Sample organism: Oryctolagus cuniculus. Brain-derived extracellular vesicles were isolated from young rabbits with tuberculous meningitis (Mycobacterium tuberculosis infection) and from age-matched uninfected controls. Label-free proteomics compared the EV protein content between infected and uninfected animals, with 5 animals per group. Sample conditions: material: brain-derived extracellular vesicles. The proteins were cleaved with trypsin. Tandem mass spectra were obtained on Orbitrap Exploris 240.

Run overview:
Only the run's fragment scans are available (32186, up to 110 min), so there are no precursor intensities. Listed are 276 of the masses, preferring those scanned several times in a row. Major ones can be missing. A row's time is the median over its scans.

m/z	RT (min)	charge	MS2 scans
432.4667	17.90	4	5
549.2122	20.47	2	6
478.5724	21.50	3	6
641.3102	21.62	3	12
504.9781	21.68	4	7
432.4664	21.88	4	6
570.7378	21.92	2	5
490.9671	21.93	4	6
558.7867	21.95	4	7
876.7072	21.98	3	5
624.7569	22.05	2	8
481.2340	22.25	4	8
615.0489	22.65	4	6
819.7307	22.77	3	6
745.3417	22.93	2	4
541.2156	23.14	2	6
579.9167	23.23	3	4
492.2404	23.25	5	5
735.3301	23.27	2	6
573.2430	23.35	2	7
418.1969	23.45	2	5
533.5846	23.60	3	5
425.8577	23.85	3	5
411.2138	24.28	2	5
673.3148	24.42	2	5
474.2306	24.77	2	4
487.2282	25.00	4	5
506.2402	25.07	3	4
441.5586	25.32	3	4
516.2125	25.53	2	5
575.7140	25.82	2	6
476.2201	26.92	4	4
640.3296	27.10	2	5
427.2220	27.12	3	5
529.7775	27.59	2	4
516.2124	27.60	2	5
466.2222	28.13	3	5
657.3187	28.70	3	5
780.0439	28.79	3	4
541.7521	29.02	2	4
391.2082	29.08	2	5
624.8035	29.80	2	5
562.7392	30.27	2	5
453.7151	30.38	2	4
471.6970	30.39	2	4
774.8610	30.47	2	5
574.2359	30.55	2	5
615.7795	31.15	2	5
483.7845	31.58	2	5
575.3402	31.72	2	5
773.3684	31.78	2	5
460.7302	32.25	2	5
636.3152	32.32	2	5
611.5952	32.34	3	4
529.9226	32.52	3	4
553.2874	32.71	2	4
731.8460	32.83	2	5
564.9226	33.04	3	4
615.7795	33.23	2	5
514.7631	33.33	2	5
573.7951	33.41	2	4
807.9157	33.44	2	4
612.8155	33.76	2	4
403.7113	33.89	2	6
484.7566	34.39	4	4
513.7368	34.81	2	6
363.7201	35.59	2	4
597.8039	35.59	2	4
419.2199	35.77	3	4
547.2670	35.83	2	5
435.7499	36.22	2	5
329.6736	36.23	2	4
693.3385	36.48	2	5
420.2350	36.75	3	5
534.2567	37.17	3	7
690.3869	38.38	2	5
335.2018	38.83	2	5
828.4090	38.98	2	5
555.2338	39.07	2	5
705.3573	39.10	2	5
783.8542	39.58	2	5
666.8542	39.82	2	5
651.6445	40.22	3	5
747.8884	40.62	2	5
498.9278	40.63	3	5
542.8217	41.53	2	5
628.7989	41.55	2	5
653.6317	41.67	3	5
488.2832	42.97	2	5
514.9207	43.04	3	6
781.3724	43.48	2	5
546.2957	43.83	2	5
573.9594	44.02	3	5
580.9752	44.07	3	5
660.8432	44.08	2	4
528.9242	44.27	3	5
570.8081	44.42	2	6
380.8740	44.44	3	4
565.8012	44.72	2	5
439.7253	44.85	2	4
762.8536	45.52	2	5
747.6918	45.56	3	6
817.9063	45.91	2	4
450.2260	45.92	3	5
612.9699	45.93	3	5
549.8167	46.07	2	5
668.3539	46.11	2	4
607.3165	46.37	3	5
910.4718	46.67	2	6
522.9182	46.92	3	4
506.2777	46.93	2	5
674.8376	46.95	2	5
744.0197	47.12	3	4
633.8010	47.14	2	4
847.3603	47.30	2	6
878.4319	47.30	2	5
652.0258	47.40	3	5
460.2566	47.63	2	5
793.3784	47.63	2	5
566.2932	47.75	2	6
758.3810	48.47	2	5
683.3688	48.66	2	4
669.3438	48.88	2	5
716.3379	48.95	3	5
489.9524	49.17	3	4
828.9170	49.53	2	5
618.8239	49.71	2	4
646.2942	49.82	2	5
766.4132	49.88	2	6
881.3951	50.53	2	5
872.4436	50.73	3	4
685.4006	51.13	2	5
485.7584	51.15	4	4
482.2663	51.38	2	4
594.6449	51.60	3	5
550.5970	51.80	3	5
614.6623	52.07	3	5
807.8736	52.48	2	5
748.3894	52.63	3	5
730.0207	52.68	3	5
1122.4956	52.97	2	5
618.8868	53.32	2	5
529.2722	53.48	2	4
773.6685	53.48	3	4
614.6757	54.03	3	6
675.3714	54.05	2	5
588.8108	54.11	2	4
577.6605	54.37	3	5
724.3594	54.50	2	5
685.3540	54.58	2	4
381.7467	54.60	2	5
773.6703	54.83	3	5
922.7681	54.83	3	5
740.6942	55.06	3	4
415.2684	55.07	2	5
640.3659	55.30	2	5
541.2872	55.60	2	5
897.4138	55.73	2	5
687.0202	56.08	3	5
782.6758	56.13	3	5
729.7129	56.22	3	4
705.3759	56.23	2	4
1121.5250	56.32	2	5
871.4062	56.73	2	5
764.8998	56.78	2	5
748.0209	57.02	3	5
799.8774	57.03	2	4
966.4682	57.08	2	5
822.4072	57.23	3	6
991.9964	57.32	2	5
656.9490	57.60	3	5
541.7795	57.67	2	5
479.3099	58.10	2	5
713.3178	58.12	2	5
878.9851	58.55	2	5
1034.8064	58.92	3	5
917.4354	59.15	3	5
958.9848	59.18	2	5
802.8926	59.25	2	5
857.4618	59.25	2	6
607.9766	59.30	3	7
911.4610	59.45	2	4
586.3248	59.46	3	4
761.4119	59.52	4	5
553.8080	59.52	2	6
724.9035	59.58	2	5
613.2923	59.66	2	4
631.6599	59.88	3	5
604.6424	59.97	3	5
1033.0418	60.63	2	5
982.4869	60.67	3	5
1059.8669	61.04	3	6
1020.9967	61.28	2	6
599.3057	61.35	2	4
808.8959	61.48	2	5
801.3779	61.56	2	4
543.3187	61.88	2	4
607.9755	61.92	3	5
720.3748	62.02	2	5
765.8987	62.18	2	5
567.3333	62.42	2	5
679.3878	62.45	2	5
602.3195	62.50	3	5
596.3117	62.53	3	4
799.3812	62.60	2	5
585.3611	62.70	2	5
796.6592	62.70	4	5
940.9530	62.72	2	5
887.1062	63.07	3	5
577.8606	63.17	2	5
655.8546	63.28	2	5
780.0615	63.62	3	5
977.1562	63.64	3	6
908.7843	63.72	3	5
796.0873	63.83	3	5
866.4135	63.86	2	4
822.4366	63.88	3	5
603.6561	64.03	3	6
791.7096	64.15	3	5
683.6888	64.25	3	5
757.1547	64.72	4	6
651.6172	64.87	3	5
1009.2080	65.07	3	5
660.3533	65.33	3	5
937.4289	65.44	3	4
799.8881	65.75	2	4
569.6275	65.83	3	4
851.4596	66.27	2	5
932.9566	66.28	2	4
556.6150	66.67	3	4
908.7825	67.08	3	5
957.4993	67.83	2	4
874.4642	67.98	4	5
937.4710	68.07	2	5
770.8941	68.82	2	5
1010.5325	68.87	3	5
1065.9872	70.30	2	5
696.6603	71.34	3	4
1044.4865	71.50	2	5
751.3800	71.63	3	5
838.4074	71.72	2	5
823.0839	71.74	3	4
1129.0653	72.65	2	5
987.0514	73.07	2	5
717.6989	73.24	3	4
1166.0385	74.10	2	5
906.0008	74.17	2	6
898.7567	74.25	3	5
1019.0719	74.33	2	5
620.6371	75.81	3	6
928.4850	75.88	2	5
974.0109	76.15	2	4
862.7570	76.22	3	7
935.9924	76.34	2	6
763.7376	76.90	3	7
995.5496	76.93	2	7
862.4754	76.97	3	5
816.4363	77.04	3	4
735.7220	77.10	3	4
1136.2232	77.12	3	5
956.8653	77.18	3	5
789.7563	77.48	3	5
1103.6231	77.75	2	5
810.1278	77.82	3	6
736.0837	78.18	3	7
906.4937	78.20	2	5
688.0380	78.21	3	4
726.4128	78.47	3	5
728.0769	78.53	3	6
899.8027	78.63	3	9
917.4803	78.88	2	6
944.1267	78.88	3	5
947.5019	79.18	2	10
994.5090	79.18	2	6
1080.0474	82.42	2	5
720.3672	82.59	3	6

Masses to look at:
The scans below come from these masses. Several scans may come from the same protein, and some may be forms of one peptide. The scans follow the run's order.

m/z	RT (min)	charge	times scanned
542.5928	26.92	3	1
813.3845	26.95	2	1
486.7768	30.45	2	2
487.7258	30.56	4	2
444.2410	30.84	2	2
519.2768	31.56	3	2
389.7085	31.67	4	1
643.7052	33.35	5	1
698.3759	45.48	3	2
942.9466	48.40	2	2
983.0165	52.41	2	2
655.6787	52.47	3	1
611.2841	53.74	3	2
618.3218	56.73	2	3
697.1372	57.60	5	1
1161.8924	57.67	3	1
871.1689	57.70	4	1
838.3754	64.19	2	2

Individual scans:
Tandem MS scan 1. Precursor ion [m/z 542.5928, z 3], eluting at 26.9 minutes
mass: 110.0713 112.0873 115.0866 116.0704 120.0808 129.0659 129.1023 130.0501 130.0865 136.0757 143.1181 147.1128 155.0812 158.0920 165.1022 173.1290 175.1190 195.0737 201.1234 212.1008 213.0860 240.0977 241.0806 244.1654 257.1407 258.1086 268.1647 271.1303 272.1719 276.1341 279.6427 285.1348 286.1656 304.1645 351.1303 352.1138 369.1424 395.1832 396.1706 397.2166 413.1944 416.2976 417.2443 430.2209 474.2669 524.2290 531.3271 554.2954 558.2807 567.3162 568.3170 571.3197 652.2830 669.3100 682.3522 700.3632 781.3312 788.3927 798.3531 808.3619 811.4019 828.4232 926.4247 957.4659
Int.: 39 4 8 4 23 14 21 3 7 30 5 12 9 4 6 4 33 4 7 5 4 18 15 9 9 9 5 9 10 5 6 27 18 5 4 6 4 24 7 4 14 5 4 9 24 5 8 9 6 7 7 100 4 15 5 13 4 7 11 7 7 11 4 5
Best hit: HFQQQEQEPGLER (confidence 0.99)
Protein: Neurocan (NCAN, G1U0U6)
Assignments:
571.3197  y5
110.0713  immonium H
175.1190  y1
285.1348  b2
474.2669  y4
395.1832  b3-H2O
120.0808  immonium F
240.0977  int(QE-H2O)
286.1656  y5 2+
669.3100  b5
413.1944  b3
700.3632  y6
828.4232  y7
798.3531  b6
155.0812  int(PG)
257.1407  a2
258.1086  int(QE)
554.2954  y5-NH3
271.1303  b4 2+
811.4019  y7-NH3
396.1706  b3-NH3
304.1645  y2
276.1341  int(FQ)
682.3522  y6-H2O
268.1647  int(PGL)
957.4659  y8
524.2290  b4-NH3
158.0920  y1-NH3
652.2830  b5-NH3
112.0873  immonium R-NH3
781.3312  b6-NH3
417.2443  y3

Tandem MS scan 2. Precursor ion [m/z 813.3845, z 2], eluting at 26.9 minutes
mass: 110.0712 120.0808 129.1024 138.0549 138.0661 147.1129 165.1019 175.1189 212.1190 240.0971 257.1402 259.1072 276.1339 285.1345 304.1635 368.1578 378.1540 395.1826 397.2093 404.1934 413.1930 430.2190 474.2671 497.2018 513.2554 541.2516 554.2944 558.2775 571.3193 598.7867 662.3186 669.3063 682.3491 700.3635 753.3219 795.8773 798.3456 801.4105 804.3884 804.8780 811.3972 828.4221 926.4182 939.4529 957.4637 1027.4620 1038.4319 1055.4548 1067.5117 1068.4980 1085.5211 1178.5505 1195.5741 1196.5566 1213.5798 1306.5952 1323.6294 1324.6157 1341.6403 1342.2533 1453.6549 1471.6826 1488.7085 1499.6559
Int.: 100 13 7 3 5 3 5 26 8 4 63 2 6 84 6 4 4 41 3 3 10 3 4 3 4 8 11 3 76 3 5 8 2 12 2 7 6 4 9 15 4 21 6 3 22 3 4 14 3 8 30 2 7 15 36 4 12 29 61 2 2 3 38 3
Same neutral mass as scan 1, at another charge and at about the same time. Shared peaks include that scan's b6, y1, y2, y4, y5, y6, y7 and y8.
Best hit: HFQQQEQEPGLER (confidence 0.99)
Protein: Neurocan (NCAN, G1U0U6)
Assignments:
110.0712  immonium H
285.1345  b2
571.3193  y5
257.1402  a2
1341.6403  y11
395.1826  b3-H2O
1488.7085  y12
1213.5798  y10
1085.5211  y9
1324.6157  y11-NH3
175.1189  y1
957.4637  y8
828.4221  y7
1196.5566  y10-NH3
804.8780  precursor-NH3 2+
1055.4548  b8
120.0808  immonium F
700.3635  y6
1323.6294  y11-H2O
554.2944  y5-NH3
413.1930  b3
804.3884  precursor-H2O 2+
1068.4980  y9-NH3
669.3063  b5
541.2516  b4
1195.5741  y10-H2O
276.1339  int(FQ)
798.3456  b6
926.4182  b7
304.1635  y2
662.3186  y11-H2O 2+
474.2671  y4
513.2554  a4
1038.4319  b8-NH3
811.3972  y7-NH3
939.4529  y8-H2O
1471.6826  y12-NH3
1067.5117  y9-H2O
598.7867  y10-NH3 2+
1027.4620  a8
397.2093  int(EPGL)
404.1934  int(FQQ)
682.3491  y6-H2O

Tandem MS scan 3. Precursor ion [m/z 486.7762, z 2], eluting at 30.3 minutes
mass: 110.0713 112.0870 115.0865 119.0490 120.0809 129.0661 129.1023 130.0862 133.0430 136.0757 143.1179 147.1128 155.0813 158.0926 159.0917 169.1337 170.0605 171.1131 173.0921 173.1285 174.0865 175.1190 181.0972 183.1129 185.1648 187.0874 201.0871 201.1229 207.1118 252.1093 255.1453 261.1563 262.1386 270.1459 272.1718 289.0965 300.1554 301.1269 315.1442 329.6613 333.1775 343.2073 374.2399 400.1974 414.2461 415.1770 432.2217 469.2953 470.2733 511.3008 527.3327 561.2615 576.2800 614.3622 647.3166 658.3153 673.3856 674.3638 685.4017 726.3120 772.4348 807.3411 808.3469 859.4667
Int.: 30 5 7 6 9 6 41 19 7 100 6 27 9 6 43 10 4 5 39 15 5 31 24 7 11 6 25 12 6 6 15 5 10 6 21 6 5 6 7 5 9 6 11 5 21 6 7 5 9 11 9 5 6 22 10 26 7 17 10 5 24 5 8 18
Best hit: LSSASIAAPR (confidence 0.99)
Protein: Neurocan (NCAN, G1U0U6)
Assignments:
175.1190  y1
772.4348  y8
614.3622  y6
272.1718  y2
414.2461  y4
859.4667  y9
173.1285  a2
255.1453  y2-NH3
201.1229  b2
685.4017  y7
527.3327  y5
183.1129  b2-H2O
158.0926  y1-NH3
270.1459  b3-H2O
343.2073  y3
112.0870  immonium R-NH3
Another precursor seems to contribute: YC[Carbamidomethyl]AGWADK (2+, m/z 485.71): y1 147.1128, y2 262.1386, y3 333.1775, y5 576.2800, y6 647.3166, y7 807.3411

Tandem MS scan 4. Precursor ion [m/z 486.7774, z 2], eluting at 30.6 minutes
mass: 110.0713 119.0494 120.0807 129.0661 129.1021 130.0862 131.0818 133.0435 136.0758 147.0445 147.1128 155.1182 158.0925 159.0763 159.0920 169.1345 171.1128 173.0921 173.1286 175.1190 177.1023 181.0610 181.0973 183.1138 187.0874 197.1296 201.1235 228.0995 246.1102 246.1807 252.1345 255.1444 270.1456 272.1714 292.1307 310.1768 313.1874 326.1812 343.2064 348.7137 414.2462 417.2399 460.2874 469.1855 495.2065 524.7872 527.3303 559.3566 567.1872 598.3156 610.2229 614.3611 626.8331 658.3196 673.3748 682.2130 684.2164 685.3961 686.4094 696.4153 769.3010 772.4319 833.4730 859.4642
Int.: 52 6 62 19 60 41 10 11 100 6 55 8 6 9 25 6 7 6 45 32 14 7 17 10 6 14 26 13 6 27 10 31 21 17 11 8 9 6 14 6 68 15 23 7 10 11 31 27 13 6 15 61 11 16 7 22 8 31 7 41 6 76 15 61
Same precursor as scan 3 and at about the same time. The peaks in common include scan 3's y2, y3, y4, y5, y6, y7, y8 and y9.
Best hit: LSSASIAAPR (confidence 0.99)
Protein: Neurocan (NCAN, G1U0U6)
Assignments:
772.4319  y8
414.2462  y4
859.4642  y9
614.3611  y6
173.1286  a2
175.1190  y1
685.3961  y7
255.1444  y2-NH3
527.3303  y5
201.1235  b2
270.1456  b3-H2O
272.1714  y2
343.2064  y3
228.0995  int(SSA-H2O)
183.1138  b2-H2O
246.1102  int(SSA)
158.0925  y1-NH3
326.1812  y3-NH3
Another precursor seems to contribute: YQC[Carbamidomethyl]DEGFSQHHVATIR (4+, m/z 487.72): b2 292.1307, y4 460.2874, y5 559.3566, b4 567.1872, y6 696.4153, y7 833.4730

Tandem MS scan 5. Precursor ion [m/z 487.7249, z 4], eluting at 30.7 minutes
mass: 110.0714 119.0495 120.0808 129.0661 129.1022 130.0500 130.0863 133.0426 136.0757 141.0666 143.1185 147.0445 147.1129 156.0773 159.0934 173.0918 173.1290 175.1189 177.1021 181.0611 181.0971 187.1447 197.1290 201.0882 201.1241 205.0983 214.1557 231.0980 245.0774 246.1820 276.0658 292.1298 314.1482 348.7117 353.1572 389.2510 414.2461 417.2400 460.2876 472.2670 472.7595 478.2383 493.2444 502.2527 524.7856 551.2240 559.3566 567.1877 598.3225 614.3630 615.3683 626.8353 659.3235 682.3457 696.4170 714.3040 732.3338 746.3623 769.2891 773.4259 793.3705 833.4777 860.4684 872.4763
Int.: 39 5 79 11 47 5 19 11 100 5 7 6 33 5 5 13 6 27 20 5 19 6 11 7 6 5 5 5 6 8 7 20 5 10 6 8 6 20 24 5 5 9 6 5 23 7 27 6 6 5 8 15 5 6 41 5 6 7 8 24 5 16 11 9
Best hit: YQC[Carbamidomethyl]DEGFSQHHVATIR (confidence 0.99)
Protein: Neurocan (NCAN, G1U0U6)
Assignments:
136.0757  immonium Y
120.0808  immonium F
696.4170  y6
110.0714  immonium H
559.3566  y5
175.1189  y1
460.2876  y4
524.7856  y9 2+
177.1021  int(GF-CO)
292.1298  b2
417.2400  y7 2+
833.4777  y7
626.8353  y11 2+
173.0918  int(AT)
133.0426  immonium C(cam)
348.7117  y6 2+
389.2510  y3
276.0658  int(C[Carbamidomethyl]D)
598.3225  y10 2+
567.1877  b4
353.1572  int(SQH)
245.0774  int(DE)
682.3457  y12-H2O 2+
205.0983  int(GF)
472.7595  y8-NH3 2+
502.2527  int(QHHV)
472.2670  y8-H2O 2+

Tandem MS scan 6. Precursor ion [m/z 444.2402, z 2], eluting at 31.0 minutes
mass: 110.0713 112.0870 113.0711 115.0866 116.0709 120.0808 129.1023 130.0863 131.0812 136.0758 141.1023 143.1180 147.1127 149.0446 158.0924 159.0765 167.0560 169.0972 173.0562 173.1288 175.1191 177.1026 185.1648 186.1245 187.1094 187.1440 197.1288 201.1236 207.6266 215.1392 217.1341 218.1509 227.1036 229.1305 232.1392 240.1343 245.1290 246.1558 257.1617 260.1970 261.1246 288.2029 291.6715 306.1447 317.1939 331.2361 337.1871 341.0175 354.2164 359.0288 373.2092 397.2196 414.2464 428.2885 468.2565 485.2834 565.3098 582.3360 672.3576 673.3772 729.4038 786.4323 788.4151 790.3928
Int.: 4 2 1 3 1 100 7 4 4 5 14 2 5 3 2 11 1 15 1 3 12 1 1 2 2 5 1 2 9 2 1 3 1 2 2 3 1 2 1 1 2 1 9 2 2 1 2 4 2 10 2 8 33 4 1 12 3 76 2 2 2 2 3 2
Best hit: TGFPAPAAR (confidence 0.99)
Protein: Neurocan (NCAN, G1U0U6)
Assignments:
120.0808  immonium F
582.3360  y6
414.2464  y4
169.0972  int(PA)
141.1023  int(PA-CO)
175.1191  y1
485.2834  y5
159.0765  b2
291.6715  y6 2+
207.6266  y4 2+
397.2196  y4-NH3
131.0812  a2
240.1343  int(APA)
565.3098  y6-NH3
786.4323  y8
158.0924  y1-NH3
229.1305  y2-NH3
246.1558  y2
317.1939  y3
306.1447  b3
729.4038  y7
112.0870  immonium R-NH3
337.1871  int(PAPA)
217.1341  int(FP-CO)
245.1290  int(FP)
468.2565  y5-NH3

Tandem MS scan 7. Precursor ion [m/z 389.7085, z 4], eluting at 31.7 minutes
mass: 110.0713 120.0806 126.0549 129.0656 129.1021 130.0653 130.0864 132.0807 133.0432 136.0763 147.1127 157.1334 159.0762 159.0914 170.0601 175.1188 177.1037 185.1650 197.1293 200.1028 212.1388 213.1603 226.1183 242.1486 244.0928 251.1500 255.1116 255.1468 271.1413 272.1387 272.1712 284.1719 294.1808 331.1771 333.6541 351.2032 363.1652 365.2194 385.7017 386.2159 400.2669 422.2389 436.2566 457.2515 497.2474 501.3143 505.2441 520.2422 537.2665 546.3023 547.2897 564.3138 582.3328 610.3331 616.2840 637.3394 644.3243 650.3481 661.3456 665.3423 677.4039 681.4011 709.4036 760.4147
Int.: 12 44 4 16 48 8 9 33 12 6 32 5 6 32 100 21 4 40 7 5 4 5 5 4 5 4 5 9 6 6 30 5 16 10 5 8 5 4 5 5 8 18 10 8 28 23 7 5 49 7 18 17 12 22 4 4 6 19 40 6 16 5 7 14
Best hit: WDRPQIVC[Carbamidomethyl]TKPR (confidence 0.99)
Protein: Neurocan (NCAN, G1U0U6)
Assignments:
661.3456  y5
159.0914  immonium W
272.1712  y2
497.2474  int(DRPQ)
501.3143  y4
175.1188  y1
760.4147  y6
133.0432  immonium C(cam)
331.1771  y5 2+
255.1468  y2-NH3
400.2669  y3
457.2515  y11 3+
644.3243  y5-NH3
333.6541  b5-NH3 2+

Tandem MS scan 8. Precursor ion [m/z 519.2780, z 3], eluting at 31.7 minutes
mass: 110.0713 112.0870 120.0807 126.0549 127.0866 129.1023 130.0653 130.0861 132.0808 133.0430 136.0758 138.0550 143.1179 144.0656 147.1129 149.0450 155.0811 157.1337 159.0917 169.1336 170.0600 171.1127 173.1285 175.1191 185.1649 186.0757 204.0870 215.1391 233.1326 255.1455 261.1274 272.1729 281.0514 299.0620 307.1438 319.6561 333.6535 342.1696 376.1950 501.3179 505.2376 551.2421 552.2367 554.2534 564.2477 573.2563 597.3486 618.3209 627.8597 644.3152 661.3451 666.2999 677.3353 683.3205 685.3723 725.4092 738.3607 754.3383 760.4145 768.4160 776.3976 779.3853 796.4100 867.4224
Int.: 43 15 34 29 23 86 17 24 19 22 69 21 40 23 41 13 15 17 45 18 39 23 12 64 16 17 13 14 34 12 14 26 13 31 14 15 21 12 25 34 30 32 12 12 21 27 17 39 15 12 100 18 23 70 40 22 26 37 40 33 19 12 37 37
The same neutral mass as scan 7, at another charge and at about the same time. The peaks in common include that scan's y1, y2, y4, y5 and y6.
Best hit: WDRPQIVC[Carbamidomethyl]TKPR (confidence 0.99)
Protein: Neurocan (NCAN, G1U0U6)
Assignments:
661.3451  y5
683.3205  b5
175.1191  y1
159.0917  immonium W
685.3723  y11 2+
760.4145  y6
796.4100  b6
501.3179  y4
768.4160  a6
272.1729  y2
133.0430  immonium C(cam)
333.6535  b5-NH3 2+
666.2999  b5-NH3
627.8597  y10 2+
112.0870  immonium R-NH3
779.3853  b6-NH3
342.1696  b5 2+
644.3152  y5-NH3
255.1455  y2-NH3

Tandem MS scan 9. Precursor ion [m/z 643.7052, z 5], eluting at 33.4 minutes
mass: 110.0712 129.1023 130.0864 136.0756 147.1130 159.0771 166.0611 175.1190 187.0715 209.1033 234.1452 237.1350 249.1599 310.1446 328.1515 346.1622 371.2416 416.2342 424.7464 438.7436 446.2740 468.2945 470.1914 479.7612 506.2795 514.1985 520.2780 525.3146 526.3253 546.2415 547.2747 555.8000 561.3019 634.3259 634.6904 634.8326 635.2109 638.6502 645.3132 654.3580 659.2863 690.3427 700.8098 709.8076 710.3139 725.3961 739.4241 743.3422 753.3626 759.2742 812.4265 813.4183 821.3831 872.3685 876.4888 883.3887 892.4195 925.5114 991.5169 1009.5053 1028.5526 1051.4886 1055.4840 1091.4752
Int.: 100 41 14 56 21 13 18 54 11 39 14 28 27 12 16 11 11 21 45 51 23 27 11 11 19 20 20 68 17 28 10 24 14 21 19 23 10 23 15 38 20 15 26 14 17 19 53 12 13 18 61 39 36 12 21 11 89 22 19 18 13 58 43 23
Best hit: AHHTTPHHGDPETPSSGDEGEILSAEGPPVR (confidence 0.90)
Protein: Neurocan (NCAN, G1U0U6)
Assignments:
110.0712  immonium H
525.3146  y5
812.4265  y8
175.1190  y1
209.1033  b2
654.3580  y6
546.2415  b10 2+
468.2945  y4
700.8098  b13-H2O 2+
1091.4752  b10
925.5114  y9
659.2863  b12 2+
725.3961  y7
710.3139  b13 2+ isotope
328.1515  b3-H2O
645.3132  b6
709.8076  b13 2+
346.1622  b3
371.2416  y3

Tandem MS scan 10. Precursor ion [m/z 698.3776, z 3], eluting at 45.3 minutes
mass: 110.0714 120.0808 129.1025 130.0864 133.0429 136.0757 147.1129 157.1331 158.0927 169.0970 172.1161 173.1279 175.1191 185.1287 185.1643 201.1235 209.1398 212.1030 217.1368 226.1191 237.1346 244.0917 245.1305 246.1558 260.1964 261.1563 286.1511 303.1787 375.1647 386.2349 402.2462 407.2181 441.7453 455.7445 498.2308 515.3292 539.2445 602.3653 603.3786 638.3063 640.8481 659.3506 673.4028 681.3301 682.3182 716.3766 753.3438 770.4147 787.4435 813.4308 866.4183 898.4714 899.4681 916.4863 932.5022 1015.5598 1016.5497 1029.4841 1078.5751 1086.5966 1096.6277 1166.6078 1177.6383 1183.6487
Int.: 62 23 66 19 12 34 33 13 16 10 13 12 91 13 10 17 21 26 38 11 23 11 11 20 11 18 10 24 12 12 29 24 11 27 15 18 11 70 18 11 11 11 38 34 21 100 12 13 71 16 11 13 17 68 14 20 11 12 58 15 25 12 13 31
Best hit: KGTVLC[Carbamidomethyl]GPPPAVENASLVGAR (confidence 0.99)
Protein: Neurocan (NCAN, G1U0U6)
Assignments:
716.3766  b7
175.1191  y1
787.4435  y8
602.3653  y6
916.4863  y9
1078.5751  b11
673.4028  y7
1183.6487  y12
402.2462  y4
455.7445  b9 2+
407.2181  b8 2+
303.1787  y3
1015.5598  y10
246.1558  y2
515.3292  y5
899.4681  y9-NH3
201.1235  int(TV)
813.4308  b8
158.0927  y1-NH3
1086.5966  y11
898.4714  y9-H2O
770.4147  y8-NH3
1177.6383  b12
173.1279  int(TV-CO)
386.2349  b4
1166.6078  y12-NH3
133.0429  immonium C(cam)
659.3506  b6
640.8481  y13 2+
244.0917  int(EN)
169.0970  b2-NH3
286.1511  y3-NH3

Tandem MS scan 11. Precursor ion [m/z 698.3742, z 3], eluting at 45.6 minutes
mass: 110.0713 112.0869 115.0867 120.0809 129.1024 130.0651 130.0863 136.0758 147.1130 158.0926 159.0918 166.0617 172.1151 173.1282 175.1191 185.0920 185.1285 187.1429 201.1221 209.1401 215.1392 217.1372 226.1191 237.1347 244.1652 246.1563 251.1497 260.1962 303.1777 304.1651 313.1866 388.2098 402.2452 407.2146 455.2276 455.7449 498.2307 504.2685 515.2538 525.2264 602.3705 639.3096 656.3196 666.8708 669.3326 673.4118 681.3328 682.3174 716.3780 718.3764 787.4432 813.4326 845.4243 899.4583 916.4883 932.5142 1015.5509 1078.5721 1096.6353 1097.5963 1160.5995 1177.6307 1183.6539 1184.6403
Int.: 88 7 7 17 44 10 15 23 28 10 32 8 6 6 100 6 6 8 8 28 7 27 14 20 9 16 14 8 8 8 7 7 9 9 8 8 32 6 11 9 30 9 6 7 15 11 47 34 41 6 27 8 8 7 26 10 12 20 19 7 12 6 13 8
The same precursor as scan 10 and at about the same time. Shared peaks include scan 10's y3, y4, y6, y7, y8, y9, y10 and y12.
Best hit: KGTVLC[Carbamidomethyl]GPPPAVENASLVGAR (confidence 0.99)
Protein: Neurocan (NCAN, G1U0U6)
Assignments:
175.1191  y1
716.3780  b7
602.3705  y6
787.4432  y8
916.4883  y9
1078.5721  b11
246.1563  y2
1183.6539  y12
1160.5995  b12-NH3
1015.5509  y10
673.4118  y7
158.0926  y1-NH3
402.2452  y4
407.2146  b8 2+
303.1777  y3
813.4326  b8
455.7449  b9 2+
899.4583  y9-NH3
112.0869  immonium R-NH3
504.2685  b10 2+
1177.6307  b12

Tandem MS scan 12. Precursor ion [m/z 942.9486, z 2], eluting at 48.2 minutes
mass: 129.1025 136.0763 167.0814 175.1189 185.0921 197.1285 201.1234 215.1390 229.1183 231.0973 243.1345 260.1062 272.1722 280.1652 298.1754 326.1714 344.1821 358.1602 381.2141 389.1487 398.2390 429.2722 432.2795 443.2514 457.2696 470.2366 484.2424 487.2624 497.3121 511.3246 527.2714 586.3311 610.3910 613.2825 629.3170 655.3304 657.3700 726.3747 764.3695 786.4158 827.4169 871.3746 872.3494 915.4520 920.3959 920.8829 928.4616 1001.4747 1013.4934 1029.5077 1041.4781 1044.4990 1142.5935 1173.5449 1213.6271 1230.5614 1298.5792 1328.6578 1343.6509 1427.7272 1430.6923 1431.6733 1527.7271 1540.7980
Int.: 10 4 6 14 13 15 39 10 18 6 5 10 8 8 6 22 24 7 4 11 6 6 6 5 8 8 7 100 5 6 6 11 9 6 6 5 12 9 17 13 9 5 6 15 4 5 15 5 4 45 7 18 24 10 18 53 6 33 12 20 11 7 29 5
Best hit: DLEPSLGEEEEAVPQSR (confidence 0.99)
Protein: Neurocan (NCAN, G1U0U6)
Assignments:
487.2624  y4
1230.5614  y11
201.1234  a2
1527.7271  y14
229.1183  b2
1044.4990  y9
764.3695  y14 2+
197.1285  int(VP)
915.4520  y8
175.1189  y1
185.0921  int(PS)
786.4158  y7
657.3700  y6
1343.6509  y12
586.3311  y5
1430.6923  y13
1173.5449  y10
280.1652  int(PSL-H2O)
470.2366  y4-NH3
358.1602  b3
484.2424  int(PSLGE)
167.0814  int(PS-H2O)
298.1754  int(PSL)
613.2825  int(PSLGEE)
655.3304  b6
243.1345  int(LE)
Another precursor seems to contribute: ITEIVDAITTTAQSHQR (2+, m/z 942.49): b2 215.1390, b3 344.1821, b4 457.2696, y4 527.2714, y7 827.4169, y8 928.4616, y9 1029.5077, y10 1142.5935, y11 1213.6271, y12 1328.6578, y13 1427.7272

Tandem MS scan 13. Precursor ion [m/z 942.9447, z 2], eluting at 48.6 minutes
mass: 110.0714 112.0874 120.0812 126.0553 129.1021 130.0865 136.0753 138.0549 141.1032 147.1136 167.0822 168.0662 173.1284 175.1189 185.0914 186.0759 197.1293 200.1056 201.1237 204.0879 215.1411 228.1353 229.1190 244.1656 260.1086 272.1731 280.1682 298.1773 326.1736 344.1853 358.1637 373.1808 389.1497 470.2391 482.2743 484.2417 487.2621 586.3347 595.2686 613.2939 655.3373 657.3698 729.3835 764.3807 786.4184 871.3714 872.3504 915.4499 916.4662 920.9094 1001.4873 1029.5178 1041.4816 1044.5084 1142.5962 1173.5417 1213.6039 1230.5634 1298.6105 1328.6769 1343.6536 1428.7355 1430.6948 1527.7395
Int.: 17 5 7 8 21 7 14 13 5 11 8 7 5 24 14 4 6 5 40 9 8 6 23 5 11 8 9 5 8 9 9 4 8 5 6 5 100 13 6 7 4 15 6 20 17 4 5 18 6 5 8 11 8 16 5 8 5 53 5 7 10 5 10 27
Same precursor as scan 12 and at about the same time. The peaks in common include scan 12's y8, y9, y10, y11, y12, y13, y14 and y14 2+.
Best hit: DLEPSLGEEEEAVPQSR (confidence 0.99)
Protein: Neurocan (NCAN, G1U0U6)
Assignments:
487.2621  y4
1230.5634  y11
201.1237  a2
1527.7395  y14
175.1189  y1
229.1190  b2
764.3807  y14 2+
915.4499  y8
786.4184  y7
1044.5084  y9
657.3698  y6
185.0914  int(PS)
586.3347  y5
1430.6948  y13
1343.6536  y12
280.1682  int(PSL-H2O)
358.1637  b3
167.0822  int(PS-H2O)
1173.5417  y10
197.1293  int(VP)
484.2417  int(PSLGE)
298.1773  int(PSL)
470.2391  y4-NH3
112.0874  immonium R-NH3
655.3373  b6
373.1808  y3-NH3

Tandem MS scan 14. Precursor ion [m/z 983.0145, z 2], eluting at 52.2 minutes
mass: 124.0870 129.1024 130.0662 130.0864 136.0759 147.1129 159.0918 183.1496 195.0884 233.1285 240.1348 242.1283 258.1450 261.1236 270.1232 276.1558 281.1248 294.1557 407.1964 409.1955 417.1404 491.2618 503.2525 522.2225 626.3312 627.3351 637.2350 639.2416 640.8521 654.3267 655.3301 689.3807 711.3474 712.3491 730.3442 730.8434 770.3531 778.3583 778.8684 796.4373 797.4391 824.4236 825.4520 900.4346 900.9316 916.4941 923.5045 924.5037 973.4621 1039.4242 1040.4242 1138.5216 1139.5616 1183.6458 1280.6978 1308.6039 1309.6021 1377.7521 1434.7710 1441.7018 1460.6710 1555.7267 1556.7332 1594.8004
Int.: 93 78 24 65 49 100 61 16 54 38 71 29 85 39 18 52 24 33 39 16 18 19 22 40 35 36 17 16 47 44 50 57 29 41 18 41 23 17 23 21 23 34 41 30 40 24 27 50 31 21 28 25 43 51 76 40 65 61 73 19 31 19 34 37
Relative to scan 10, the neutral mass is about 128.10 Da lighter. Shared peaks include that scan's y9, y12 and y13 2+. Moved by the same mass: scan 10's b4 to 258.1450 (b3 here).
Best hit: GTVLC[Carbamidomethyl]GPPPAVENASLVGAR (confidence 0.90)
Protein: Neurocan (NCAN, G1U0U6)
Assignments:
258.1450  b3
1280.6978  y13
1434.7710  y15
240.1348  b3-H2O
1377.7521  y14
689.3807  y14 2+
1183.6458  y12
640.8521  y13 2+
1594.8004  y16
916.4941  y9

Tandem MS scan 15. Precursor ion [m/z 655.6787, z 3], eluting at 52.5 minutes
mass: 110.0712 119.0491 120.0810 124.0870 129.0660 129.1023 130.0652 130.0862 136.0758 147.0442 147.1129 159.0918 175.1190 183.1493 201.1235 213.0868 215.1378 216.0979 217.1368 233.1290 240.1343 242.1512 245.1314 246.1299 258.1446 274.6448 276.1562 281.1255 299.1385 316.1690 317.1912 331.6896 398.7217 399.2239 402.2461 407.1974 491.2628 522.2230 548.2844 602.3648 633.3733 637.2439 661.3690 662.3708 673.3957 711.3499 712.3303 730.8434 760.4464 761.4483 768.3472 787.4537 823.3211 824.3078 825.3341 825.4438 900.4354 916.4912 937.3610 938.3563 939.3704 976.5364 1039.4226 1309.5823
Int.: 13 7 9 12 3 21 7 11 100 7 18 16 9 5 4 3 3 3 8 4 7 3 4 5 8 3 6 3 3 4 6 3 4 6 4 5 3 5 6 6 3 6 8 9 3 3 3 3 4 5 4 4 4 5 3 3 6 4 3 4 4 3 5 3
Relative to scan 11, the neutral mass is about 128.09 Da lighter. Recurring here: that scan's y1, y4, y6, y7, y8 and y9.
Best hit: GTVLC[Carbamidomethyl]GPPPAVENASLVGAR (confidence 0.90)
Protein: Neurocan (NCAN, G1U0U6)
Assignments:
175.1190  y1
258.1446  b3
240.1343  b3-H2O
602.3648  y6
402.2461  y4
916.4912  y9
787.4537  y8
673.3957  y7

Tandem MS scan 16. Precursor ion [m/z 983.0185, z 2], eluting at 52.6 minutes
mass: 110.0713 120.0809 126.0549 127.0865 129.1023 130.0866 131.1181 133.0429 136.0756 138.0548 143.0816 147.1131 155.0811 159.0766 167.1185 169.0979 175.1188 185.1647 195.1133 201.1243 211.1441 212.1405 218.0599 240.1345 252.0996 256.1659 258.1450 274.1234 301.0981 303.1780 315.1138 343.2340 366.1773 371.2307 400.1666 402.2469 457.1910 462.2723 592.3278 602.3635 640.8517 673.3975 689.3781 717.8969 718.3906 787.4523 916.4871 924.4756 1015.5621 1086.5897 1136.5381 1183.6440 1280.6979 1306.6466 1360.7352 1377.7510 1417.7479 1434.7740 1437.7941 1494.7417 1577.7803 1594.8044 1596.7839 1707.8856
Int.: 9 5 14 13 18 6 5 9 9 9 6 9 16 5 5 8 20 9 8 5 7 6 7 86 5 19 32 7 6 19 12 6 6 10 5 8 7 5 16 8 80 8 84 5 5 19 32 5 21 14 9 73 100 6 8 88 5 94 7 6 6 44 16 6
Same precursor as scan 14 and at about the same time. Shared peaks include scan 14's y9, y12, y13, y13 2+, y14, y14 2+, y15 and y16.
Best hit: GTVLC[Carbamidomethyl]GPPPAVENASLVGAR (confidence 0.99)
Protein: Neurocan (NCAN, G1U0U6)
Assignments:
1280.6979  y13
1434.7740  y15
1377.7510  y14
240.1345  b3-H2O
689.3781  y14 2+
640.8517  y13 2+
1183.6440  y12
1594.8044  y16
916.4871  y9
258.1450  b3
1015.5621  y10
175.1188  y1
303.1780  y3
155.0811  int(GP)
592.3278  y12 2+
1086.5897  y11
127.0865  int(GP-CO)
315.1138  int(C[Carbamidomethyl]GP)
371.2307  b4
133.0429  immonium C(cam)
602.3635  y6
195.1133  int(PP)
402.2469  y4
1360.7352  y14-NH3
169.0979  int(PA)
673.3975  y7
218.0599  int(C[Carbamidomethyl]G)
274.1234  int(LC[Carbamidomethyl])
343.2340  a4
1577.7803  y16-NH3
1707.8856  y17
462.2723  int(PPPAV)
201.1243  int(TV)
717.8969  y15 2+
159.0766  b2
1417.7479  y15-NH3
167.1185  int(PP-CO)

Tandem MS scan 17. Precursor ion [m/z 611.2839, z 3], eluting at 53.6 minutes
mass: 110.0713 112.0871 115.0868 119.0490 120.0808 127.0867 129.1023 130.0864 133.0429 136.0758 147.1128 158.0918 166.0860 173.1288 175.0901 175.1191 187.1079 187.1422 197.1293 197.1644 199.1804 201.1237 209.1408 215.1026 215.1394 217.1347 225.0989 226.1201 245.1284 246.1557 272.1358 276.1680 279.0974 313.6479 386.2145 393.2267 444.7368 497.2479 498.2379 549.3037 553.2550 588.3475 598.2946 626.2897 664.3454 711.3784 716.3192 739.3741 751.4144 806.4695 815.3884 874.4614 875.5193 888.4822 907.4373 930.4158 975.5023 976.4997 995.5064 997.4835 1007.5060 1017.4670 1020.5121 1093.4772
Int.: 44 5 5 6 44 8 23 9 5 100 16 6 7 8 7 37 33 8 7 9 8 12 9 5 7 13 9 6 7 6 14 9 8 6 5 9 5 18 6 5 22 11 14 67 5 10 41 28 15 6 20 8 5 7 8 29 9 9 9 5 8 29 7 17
Best hit: RDPQELYDVYC[Carbamidomethyl]FAR (confidence 0.99)
Protein: Neurocan (NCAN, G1U0U6)
Assignments:
136.0758  immonium Y
626.2897  b5
120.0808  immonium F
716.3192  y5
175.1191  y1
187.1079  int(DV-CO)
930.4158  y7
1017.4670  b8
739.3741  b6
553.2550  y4
815.3884  y6
497.2479  b4
1093.4772  y8
598.2946  a5
272.1358  b2
711.3784  a6
393.2267  y3
279.0974  int(YD)
246.1557  y2
158.0918  y1-NH3
226.1201  int(PQ)
313.6479  b5 2+
133.0429  immonium C(cam)
215.1026  int(DV)
112.0871  immonium R-NH3

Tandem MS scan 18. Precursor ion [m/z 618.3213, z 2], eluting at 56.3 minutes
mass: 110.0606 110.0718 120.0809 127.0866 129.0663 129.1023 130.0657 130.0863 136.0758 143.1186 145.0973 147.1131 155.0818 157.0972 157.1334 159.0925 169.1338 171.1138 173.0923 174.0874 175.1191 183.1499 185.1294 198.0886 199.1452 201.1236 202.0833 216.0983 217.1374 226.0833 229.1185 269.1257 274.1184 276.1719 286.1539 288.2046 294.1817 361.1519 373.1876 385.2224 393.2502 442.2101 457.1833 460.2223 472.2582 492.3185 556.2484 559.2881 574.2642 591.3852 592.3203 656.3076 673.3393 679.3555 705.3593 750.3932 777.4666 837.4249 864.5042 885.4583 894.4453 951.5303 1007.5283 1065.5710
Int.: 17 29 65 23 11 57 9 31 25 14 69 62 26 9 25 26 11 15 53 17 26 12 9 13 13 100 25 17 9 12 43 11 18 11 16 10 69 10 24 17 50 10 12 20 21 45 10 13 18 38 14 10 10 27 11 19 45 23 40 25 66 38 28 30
Best hit: DILGSASGVFNR (confidence 0.99)
Protein: Neurocan (NCAN, G1U0U6)
Assignments:
201.1236  a2
894.4453  y9
120.0809  immonium F
229.1185  b2
1007.5283  y10
679.3555  y6
175.1191  y1
837.4249  y8
750.3932  y7
216.0983  int(GSA)
592.3203  y5
198.0886  int(GSA-H2O)

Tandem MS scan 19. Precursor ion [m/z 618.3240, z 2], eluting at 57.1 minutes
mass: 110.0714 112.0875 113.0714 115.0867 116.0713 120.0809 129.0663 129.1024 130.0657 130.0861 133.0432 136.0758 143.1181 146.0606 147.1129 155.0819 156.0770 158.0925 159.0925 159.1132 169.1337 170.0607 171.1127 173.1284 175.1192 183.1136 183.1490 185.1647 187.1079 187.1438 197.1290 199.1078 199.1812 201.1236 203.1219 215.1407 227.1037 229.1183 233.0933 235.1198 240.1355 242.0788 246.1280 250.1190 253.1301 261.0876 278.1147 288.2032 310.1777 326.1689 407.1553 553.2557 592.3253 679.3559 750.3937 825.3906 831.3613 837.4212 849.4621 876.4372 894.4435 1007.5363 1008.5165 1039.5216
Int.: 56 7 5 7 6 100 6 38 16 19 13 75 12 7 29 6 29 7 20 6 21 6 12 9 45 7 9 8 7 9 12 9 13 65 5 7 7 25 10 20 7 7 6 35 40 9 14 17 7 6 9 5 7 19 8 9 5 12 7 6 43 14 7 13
The same precursor as scan 18. Recurring here: that scan's b2, y1, y5, y6, y7, y8, y9 and y10.
Best hit: DILGSASGVFNR (confidence 0.99)
Protein: Neurocan (NCAN, G1U0U6)
Assignments:
120.0809  immonium F
201.1236  a2
175.1192  y1
894.4435  y9
229.1183  b2
679.3559  y6
1007.5363  y10
837.4212  y8
750.3937  y7
158.0925  y1-NH3
592.3253  y5
112.0875  immonium R-NH3
876.4372  y9-H2O

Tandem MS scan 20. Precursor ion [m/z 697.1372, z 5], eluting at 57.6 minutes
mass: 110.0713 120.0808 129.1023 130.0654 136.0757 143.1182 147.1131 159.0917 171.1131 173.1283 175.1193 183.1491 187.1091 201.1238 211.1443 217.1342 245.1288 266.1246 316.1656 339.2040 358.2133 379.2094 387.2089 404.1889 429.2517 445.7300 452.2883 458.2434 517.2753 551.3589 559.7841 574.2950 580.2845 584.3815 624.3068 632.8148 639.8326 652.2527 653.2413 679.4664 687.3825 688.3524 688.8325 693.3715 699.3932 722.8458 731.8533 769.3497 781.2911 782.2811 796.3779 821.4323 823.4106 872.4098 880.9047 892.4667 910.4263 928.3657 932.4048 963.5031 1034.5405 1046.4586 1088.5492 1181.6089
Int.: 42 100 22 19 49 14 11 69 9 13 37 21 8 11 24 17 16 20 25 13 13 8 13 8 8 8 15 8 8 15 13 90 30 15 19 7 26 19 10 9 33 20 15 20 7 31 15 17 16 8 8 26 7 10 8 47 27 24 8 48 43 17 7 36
Best hit: AGHLTSVHSVEEQSFINSFGHENTWIGLNDR (confidence 0.90)
Protein: Neurocan (NCAN, G1U0U6)
Assignments:
120.0808  immonium F
574.2950  y5
159.0917  immonium W
110.0713  immonium H
175.1193  y1
687.3825  y6
722.8458  b14-H2O 2+
910.4263  b17-NH3 2+
266.1246  b3
624.3068  b12 2+
731.8533  b14 2+
559.7841  b11 2+
445.7300  b9 2+
796.3779  b15-H2O 2+
517.2753  y4
404.1889  y3
379.2094  b4
458.2434  int(TWIG)
1088.5492  y9
Another precursor seems to contribute: LPFAAAQIGNSFR (2+, m/z 696.38): b2 211.1443, b3 358.2133, b4 429.2517, y5 580.2845, y6 693.3715, y7 821.4323, y8 892.4667, y9 963.5031, y10 1034.5405, y11 1181.6089

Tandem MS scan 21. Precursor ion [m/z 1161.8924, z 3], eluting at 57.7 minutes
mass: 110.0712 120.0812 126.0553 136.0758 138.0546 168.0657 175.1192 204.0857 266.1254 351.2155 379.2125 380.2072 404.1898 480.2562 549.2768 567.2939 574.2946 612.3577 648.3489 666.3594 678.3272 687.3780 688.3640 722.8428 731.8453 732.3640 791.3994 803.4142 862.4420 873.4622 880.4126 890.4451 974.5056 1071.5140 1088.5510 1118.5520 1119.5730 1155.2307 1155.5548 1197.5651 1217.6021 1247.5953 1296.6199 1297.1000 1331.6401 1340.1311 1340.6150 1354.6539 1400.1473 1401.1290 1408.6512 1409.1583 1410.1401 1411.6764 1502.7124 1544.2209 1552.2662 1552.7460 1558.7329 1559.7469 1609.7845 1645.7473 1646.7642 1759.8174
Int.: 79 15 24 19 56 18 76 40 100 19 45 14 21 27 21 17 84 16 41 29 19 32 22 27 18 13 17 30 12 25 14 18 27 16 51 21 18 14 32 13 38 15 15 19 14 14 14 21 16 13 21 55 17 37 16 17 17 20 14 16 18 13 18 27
Best hit: AGHLTSVHSVEEQSFINSFGHENTWIGLNDR as its M+2 isotope (confidence 0.99)
Protein: Neurocan (NCAN, G1U0U6)
Assignments:
266.1254  b3
574.2946  y5
110.0712  immonium H
175.1192  y1
1409.1583  y24 2+ isotope
1088.5510  y9
379.2125  b4
648.3489  b7-H2O
1217.6021  y10
1411.6764  y12
687.3780  y6
1155.5548  precursor-NH3 3+
803.4142  b8
666.3594  b7
1759.8174  y15
722.8428  b14-H2O 2+
974.5056  y8
480.2562  b5
873.4622  y7
1118.5520  b11
1354.6539  y11
549.2768  b6-H2O
404.1898  y3
1408.6512  y24 2+
351.2155  a4
731.8453  b14 2+
890.4451  b9
1609.7845  b15
1646.7642  y14 isotope
567.2939  b6
1559.7469  y13 isotope
1400.1473  y24-NH3 2+
1071.5140  y9-NH3
1247.5953  b12
120.0812  immonium F
1296.6199  y22 2+
1558.7329  y13
880.4126  y15 2+
1340.1311  y23 2+
1155.2307  precursor-H2O 3+
1645.7473  y14
1197.5651  b22 2+

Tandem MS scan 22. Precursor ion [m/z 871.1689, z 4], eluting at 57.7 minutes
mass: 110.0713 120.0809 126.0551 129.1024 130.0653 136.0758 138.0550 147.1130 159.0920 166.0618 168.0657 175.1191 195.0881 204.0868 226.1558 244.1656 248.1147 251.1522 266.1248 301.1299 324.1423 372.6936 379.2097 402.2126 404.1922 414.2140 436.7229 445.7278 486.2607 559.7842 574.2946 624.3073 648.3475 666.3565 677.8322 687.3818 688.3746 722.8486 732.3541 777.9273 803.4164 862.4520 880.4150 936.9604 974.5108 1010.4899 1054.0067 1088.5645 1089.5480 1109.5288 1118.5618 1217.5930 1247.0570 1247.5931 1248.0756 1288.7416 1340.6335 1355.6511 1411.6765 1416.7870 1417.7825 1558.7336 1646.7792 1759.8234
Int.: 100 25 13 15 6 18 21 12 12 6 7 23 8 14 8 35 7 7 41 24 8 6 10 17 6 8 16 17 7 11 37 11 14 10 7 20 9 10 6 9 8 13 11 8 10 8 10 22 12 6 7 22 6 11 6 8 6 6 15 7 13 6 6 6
Same neutral mass as scan 20, at another charge and at about the same time. Recurring here: that scan's b9 2+, b11 2+, b12 2+, y1, y3, y5, y6 and y9.
Best hit: AGHLTSVHSVEEQSFINSFGHENTWIGLNDR (confidence 0.99)
Protein: Neurocan (NCAN, G1U0U6)
Assignments:
110.0713  immonium H
266.1248  b3
574.2946  y5
120.0809  immonium F
175.1191  y1
1217.5930  y10
1088.5645  y9
687.3818  y6
445.7278  b9 2+
402.2126  b8 2+
436.7229  b9-H2O 2+
1411.6765  y12
648.3475  b7-H2O
159.0920  immonium W
559.7842  b11 2+
880.4150  y15 2+
624.3073  b12 2+
1247.5931  b12
379.2097  b4
974.5108  y8
666.3565  b7
722.8486  b14-H2O 2+
1054.0067  y18 2+
936.9604  y16 2+
195.0881  int(GH)
1010.4899  y17 2+
803.4164  b8
251.1522  int(HL)
677.8322  y11 2+
248.1147  b3-H2O
486.2607  b10-H2O 2+
1118.5618  b11
404.1922  y3
1759.8234  y15
1558.7336  y13
1109.5288  y19-NH3 2+

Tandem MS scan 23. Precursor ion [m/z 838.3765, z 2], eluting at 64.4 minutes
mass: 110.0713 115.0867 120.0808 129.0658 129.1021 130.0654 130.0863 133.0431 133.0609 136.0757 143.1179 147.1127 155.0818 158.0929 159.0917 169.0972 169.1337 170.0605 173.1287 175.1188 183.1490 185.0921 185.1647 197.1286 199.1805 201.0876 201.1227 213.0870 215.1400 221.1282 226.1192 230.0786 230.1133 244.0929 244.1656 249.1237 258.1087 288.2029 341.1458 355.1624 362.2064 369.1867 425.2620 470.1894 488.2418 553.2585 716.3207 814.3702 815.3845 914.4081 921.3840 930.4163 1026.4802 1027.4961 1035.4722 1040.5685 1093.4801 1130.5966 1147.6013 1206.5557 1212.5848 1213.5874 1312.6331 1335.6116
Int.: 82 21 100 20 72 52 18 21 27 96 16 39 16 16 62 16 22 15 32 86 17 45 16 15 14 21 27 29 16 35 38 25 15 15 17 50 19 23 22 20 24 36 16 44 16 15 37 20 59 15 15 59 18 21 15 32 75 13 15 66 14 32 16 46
Relative to scan 17, this peptide measures about 156.09 Da lighter. Recurring here: that scan's y1, y4, y5, y6, y7 and y8. Shifted by that mass: that scan's b5 to 470.1894 (b4 here).
Best hit: DPQELYDVYC[Carbamidomethyl]FAR (confidence 0.99)
Protein: Neurocan (NCAN, G1U0U6)
Assignments:
120.0808  immonium F
136.0757  immonium Y
175.1188  y1
1093.4801  y8
1206.5557  y9
930.4163  y7
815.3845  y6
1335.6116  y10
185.0921  a2
470.1894  b4
716.3207  y5
213.0870  b2
341.1458  b3
133.0431  immonium C(cam)
355.1624  int(PQE)
158.0929  y1-NH3
553.2585  y4

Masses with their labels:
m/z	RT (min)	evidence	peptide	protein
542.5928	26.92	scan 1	HFQQQEQEPGLER	NCAN
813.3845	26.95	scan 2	HFQQQEQEPGLER	NCAN
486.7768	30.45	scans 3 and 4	LSSASIAAPR	NCAN
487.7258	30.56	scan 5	YQC[Carbamidomethyl]DEGFSQHHVATIR	NCAN
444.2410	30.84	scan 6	TGFPAPAAR	NCAN
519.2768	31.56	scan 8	WDRPQIVC[Carbamidomethyl]TKPR	NCAN
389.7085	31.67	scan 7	WDRPQIVC[Carbamidomethyl]TKPR	NCAN
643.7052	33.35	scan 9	AHHTTPHHGDPETPSSGDEGEILSAEGPPVR	NCAN
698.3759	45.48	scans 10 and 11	KGTVLC[Carbamidomethyl]GPPPAVENASLVGAR	NCAN
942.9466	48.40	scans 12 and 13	DLEPSLGEEEEAVPQSR	NCAN
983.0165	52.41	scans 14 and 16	GTVLC[Carbamidomethyl]GPPPAVENASLVGAR	NCAN
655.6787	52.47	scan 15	GTVLC[Carbamidomethyl]GPPPAVENASLVGAR	NCAN
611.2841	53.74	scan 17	RDPQELYDVYC[Carbamidomethyl]FAR	NCAN
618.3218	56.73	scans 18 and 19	DILGSASGVFNR	NCAN
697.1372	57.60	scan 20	AGHLTSVHSVEEQSFINSFGHENTWIGLNDR	NCAN
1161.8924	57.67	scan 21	AGHLTSVHSVEEQSFINSFGHENTWIGLNDR as its M+2 isotope	NCAN
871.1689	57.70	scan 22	AGHLTSVHSVEEQSFINSFGHENTWIGLNDR	NCAN
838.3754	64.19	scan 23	DPQELYDVYC[Carbamidomethyl]FAR	NCAN

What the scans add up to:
- Scans 1, 2, 3, 4, 5, 6, 7, 8, 9, 10, 11, 12, 13, 14, 15, 16, 17, 18, 19, 20, 21, 22 and 23: 13 peptides of Neurocan (NCAN, G1U0U6). These scans cover residues 87-96, 146-159, 218-226, 234-281, 365-377, 629-640, 976-1006, 1066-1086, 1098-1113 and 1120-1131 of its 1177 residues.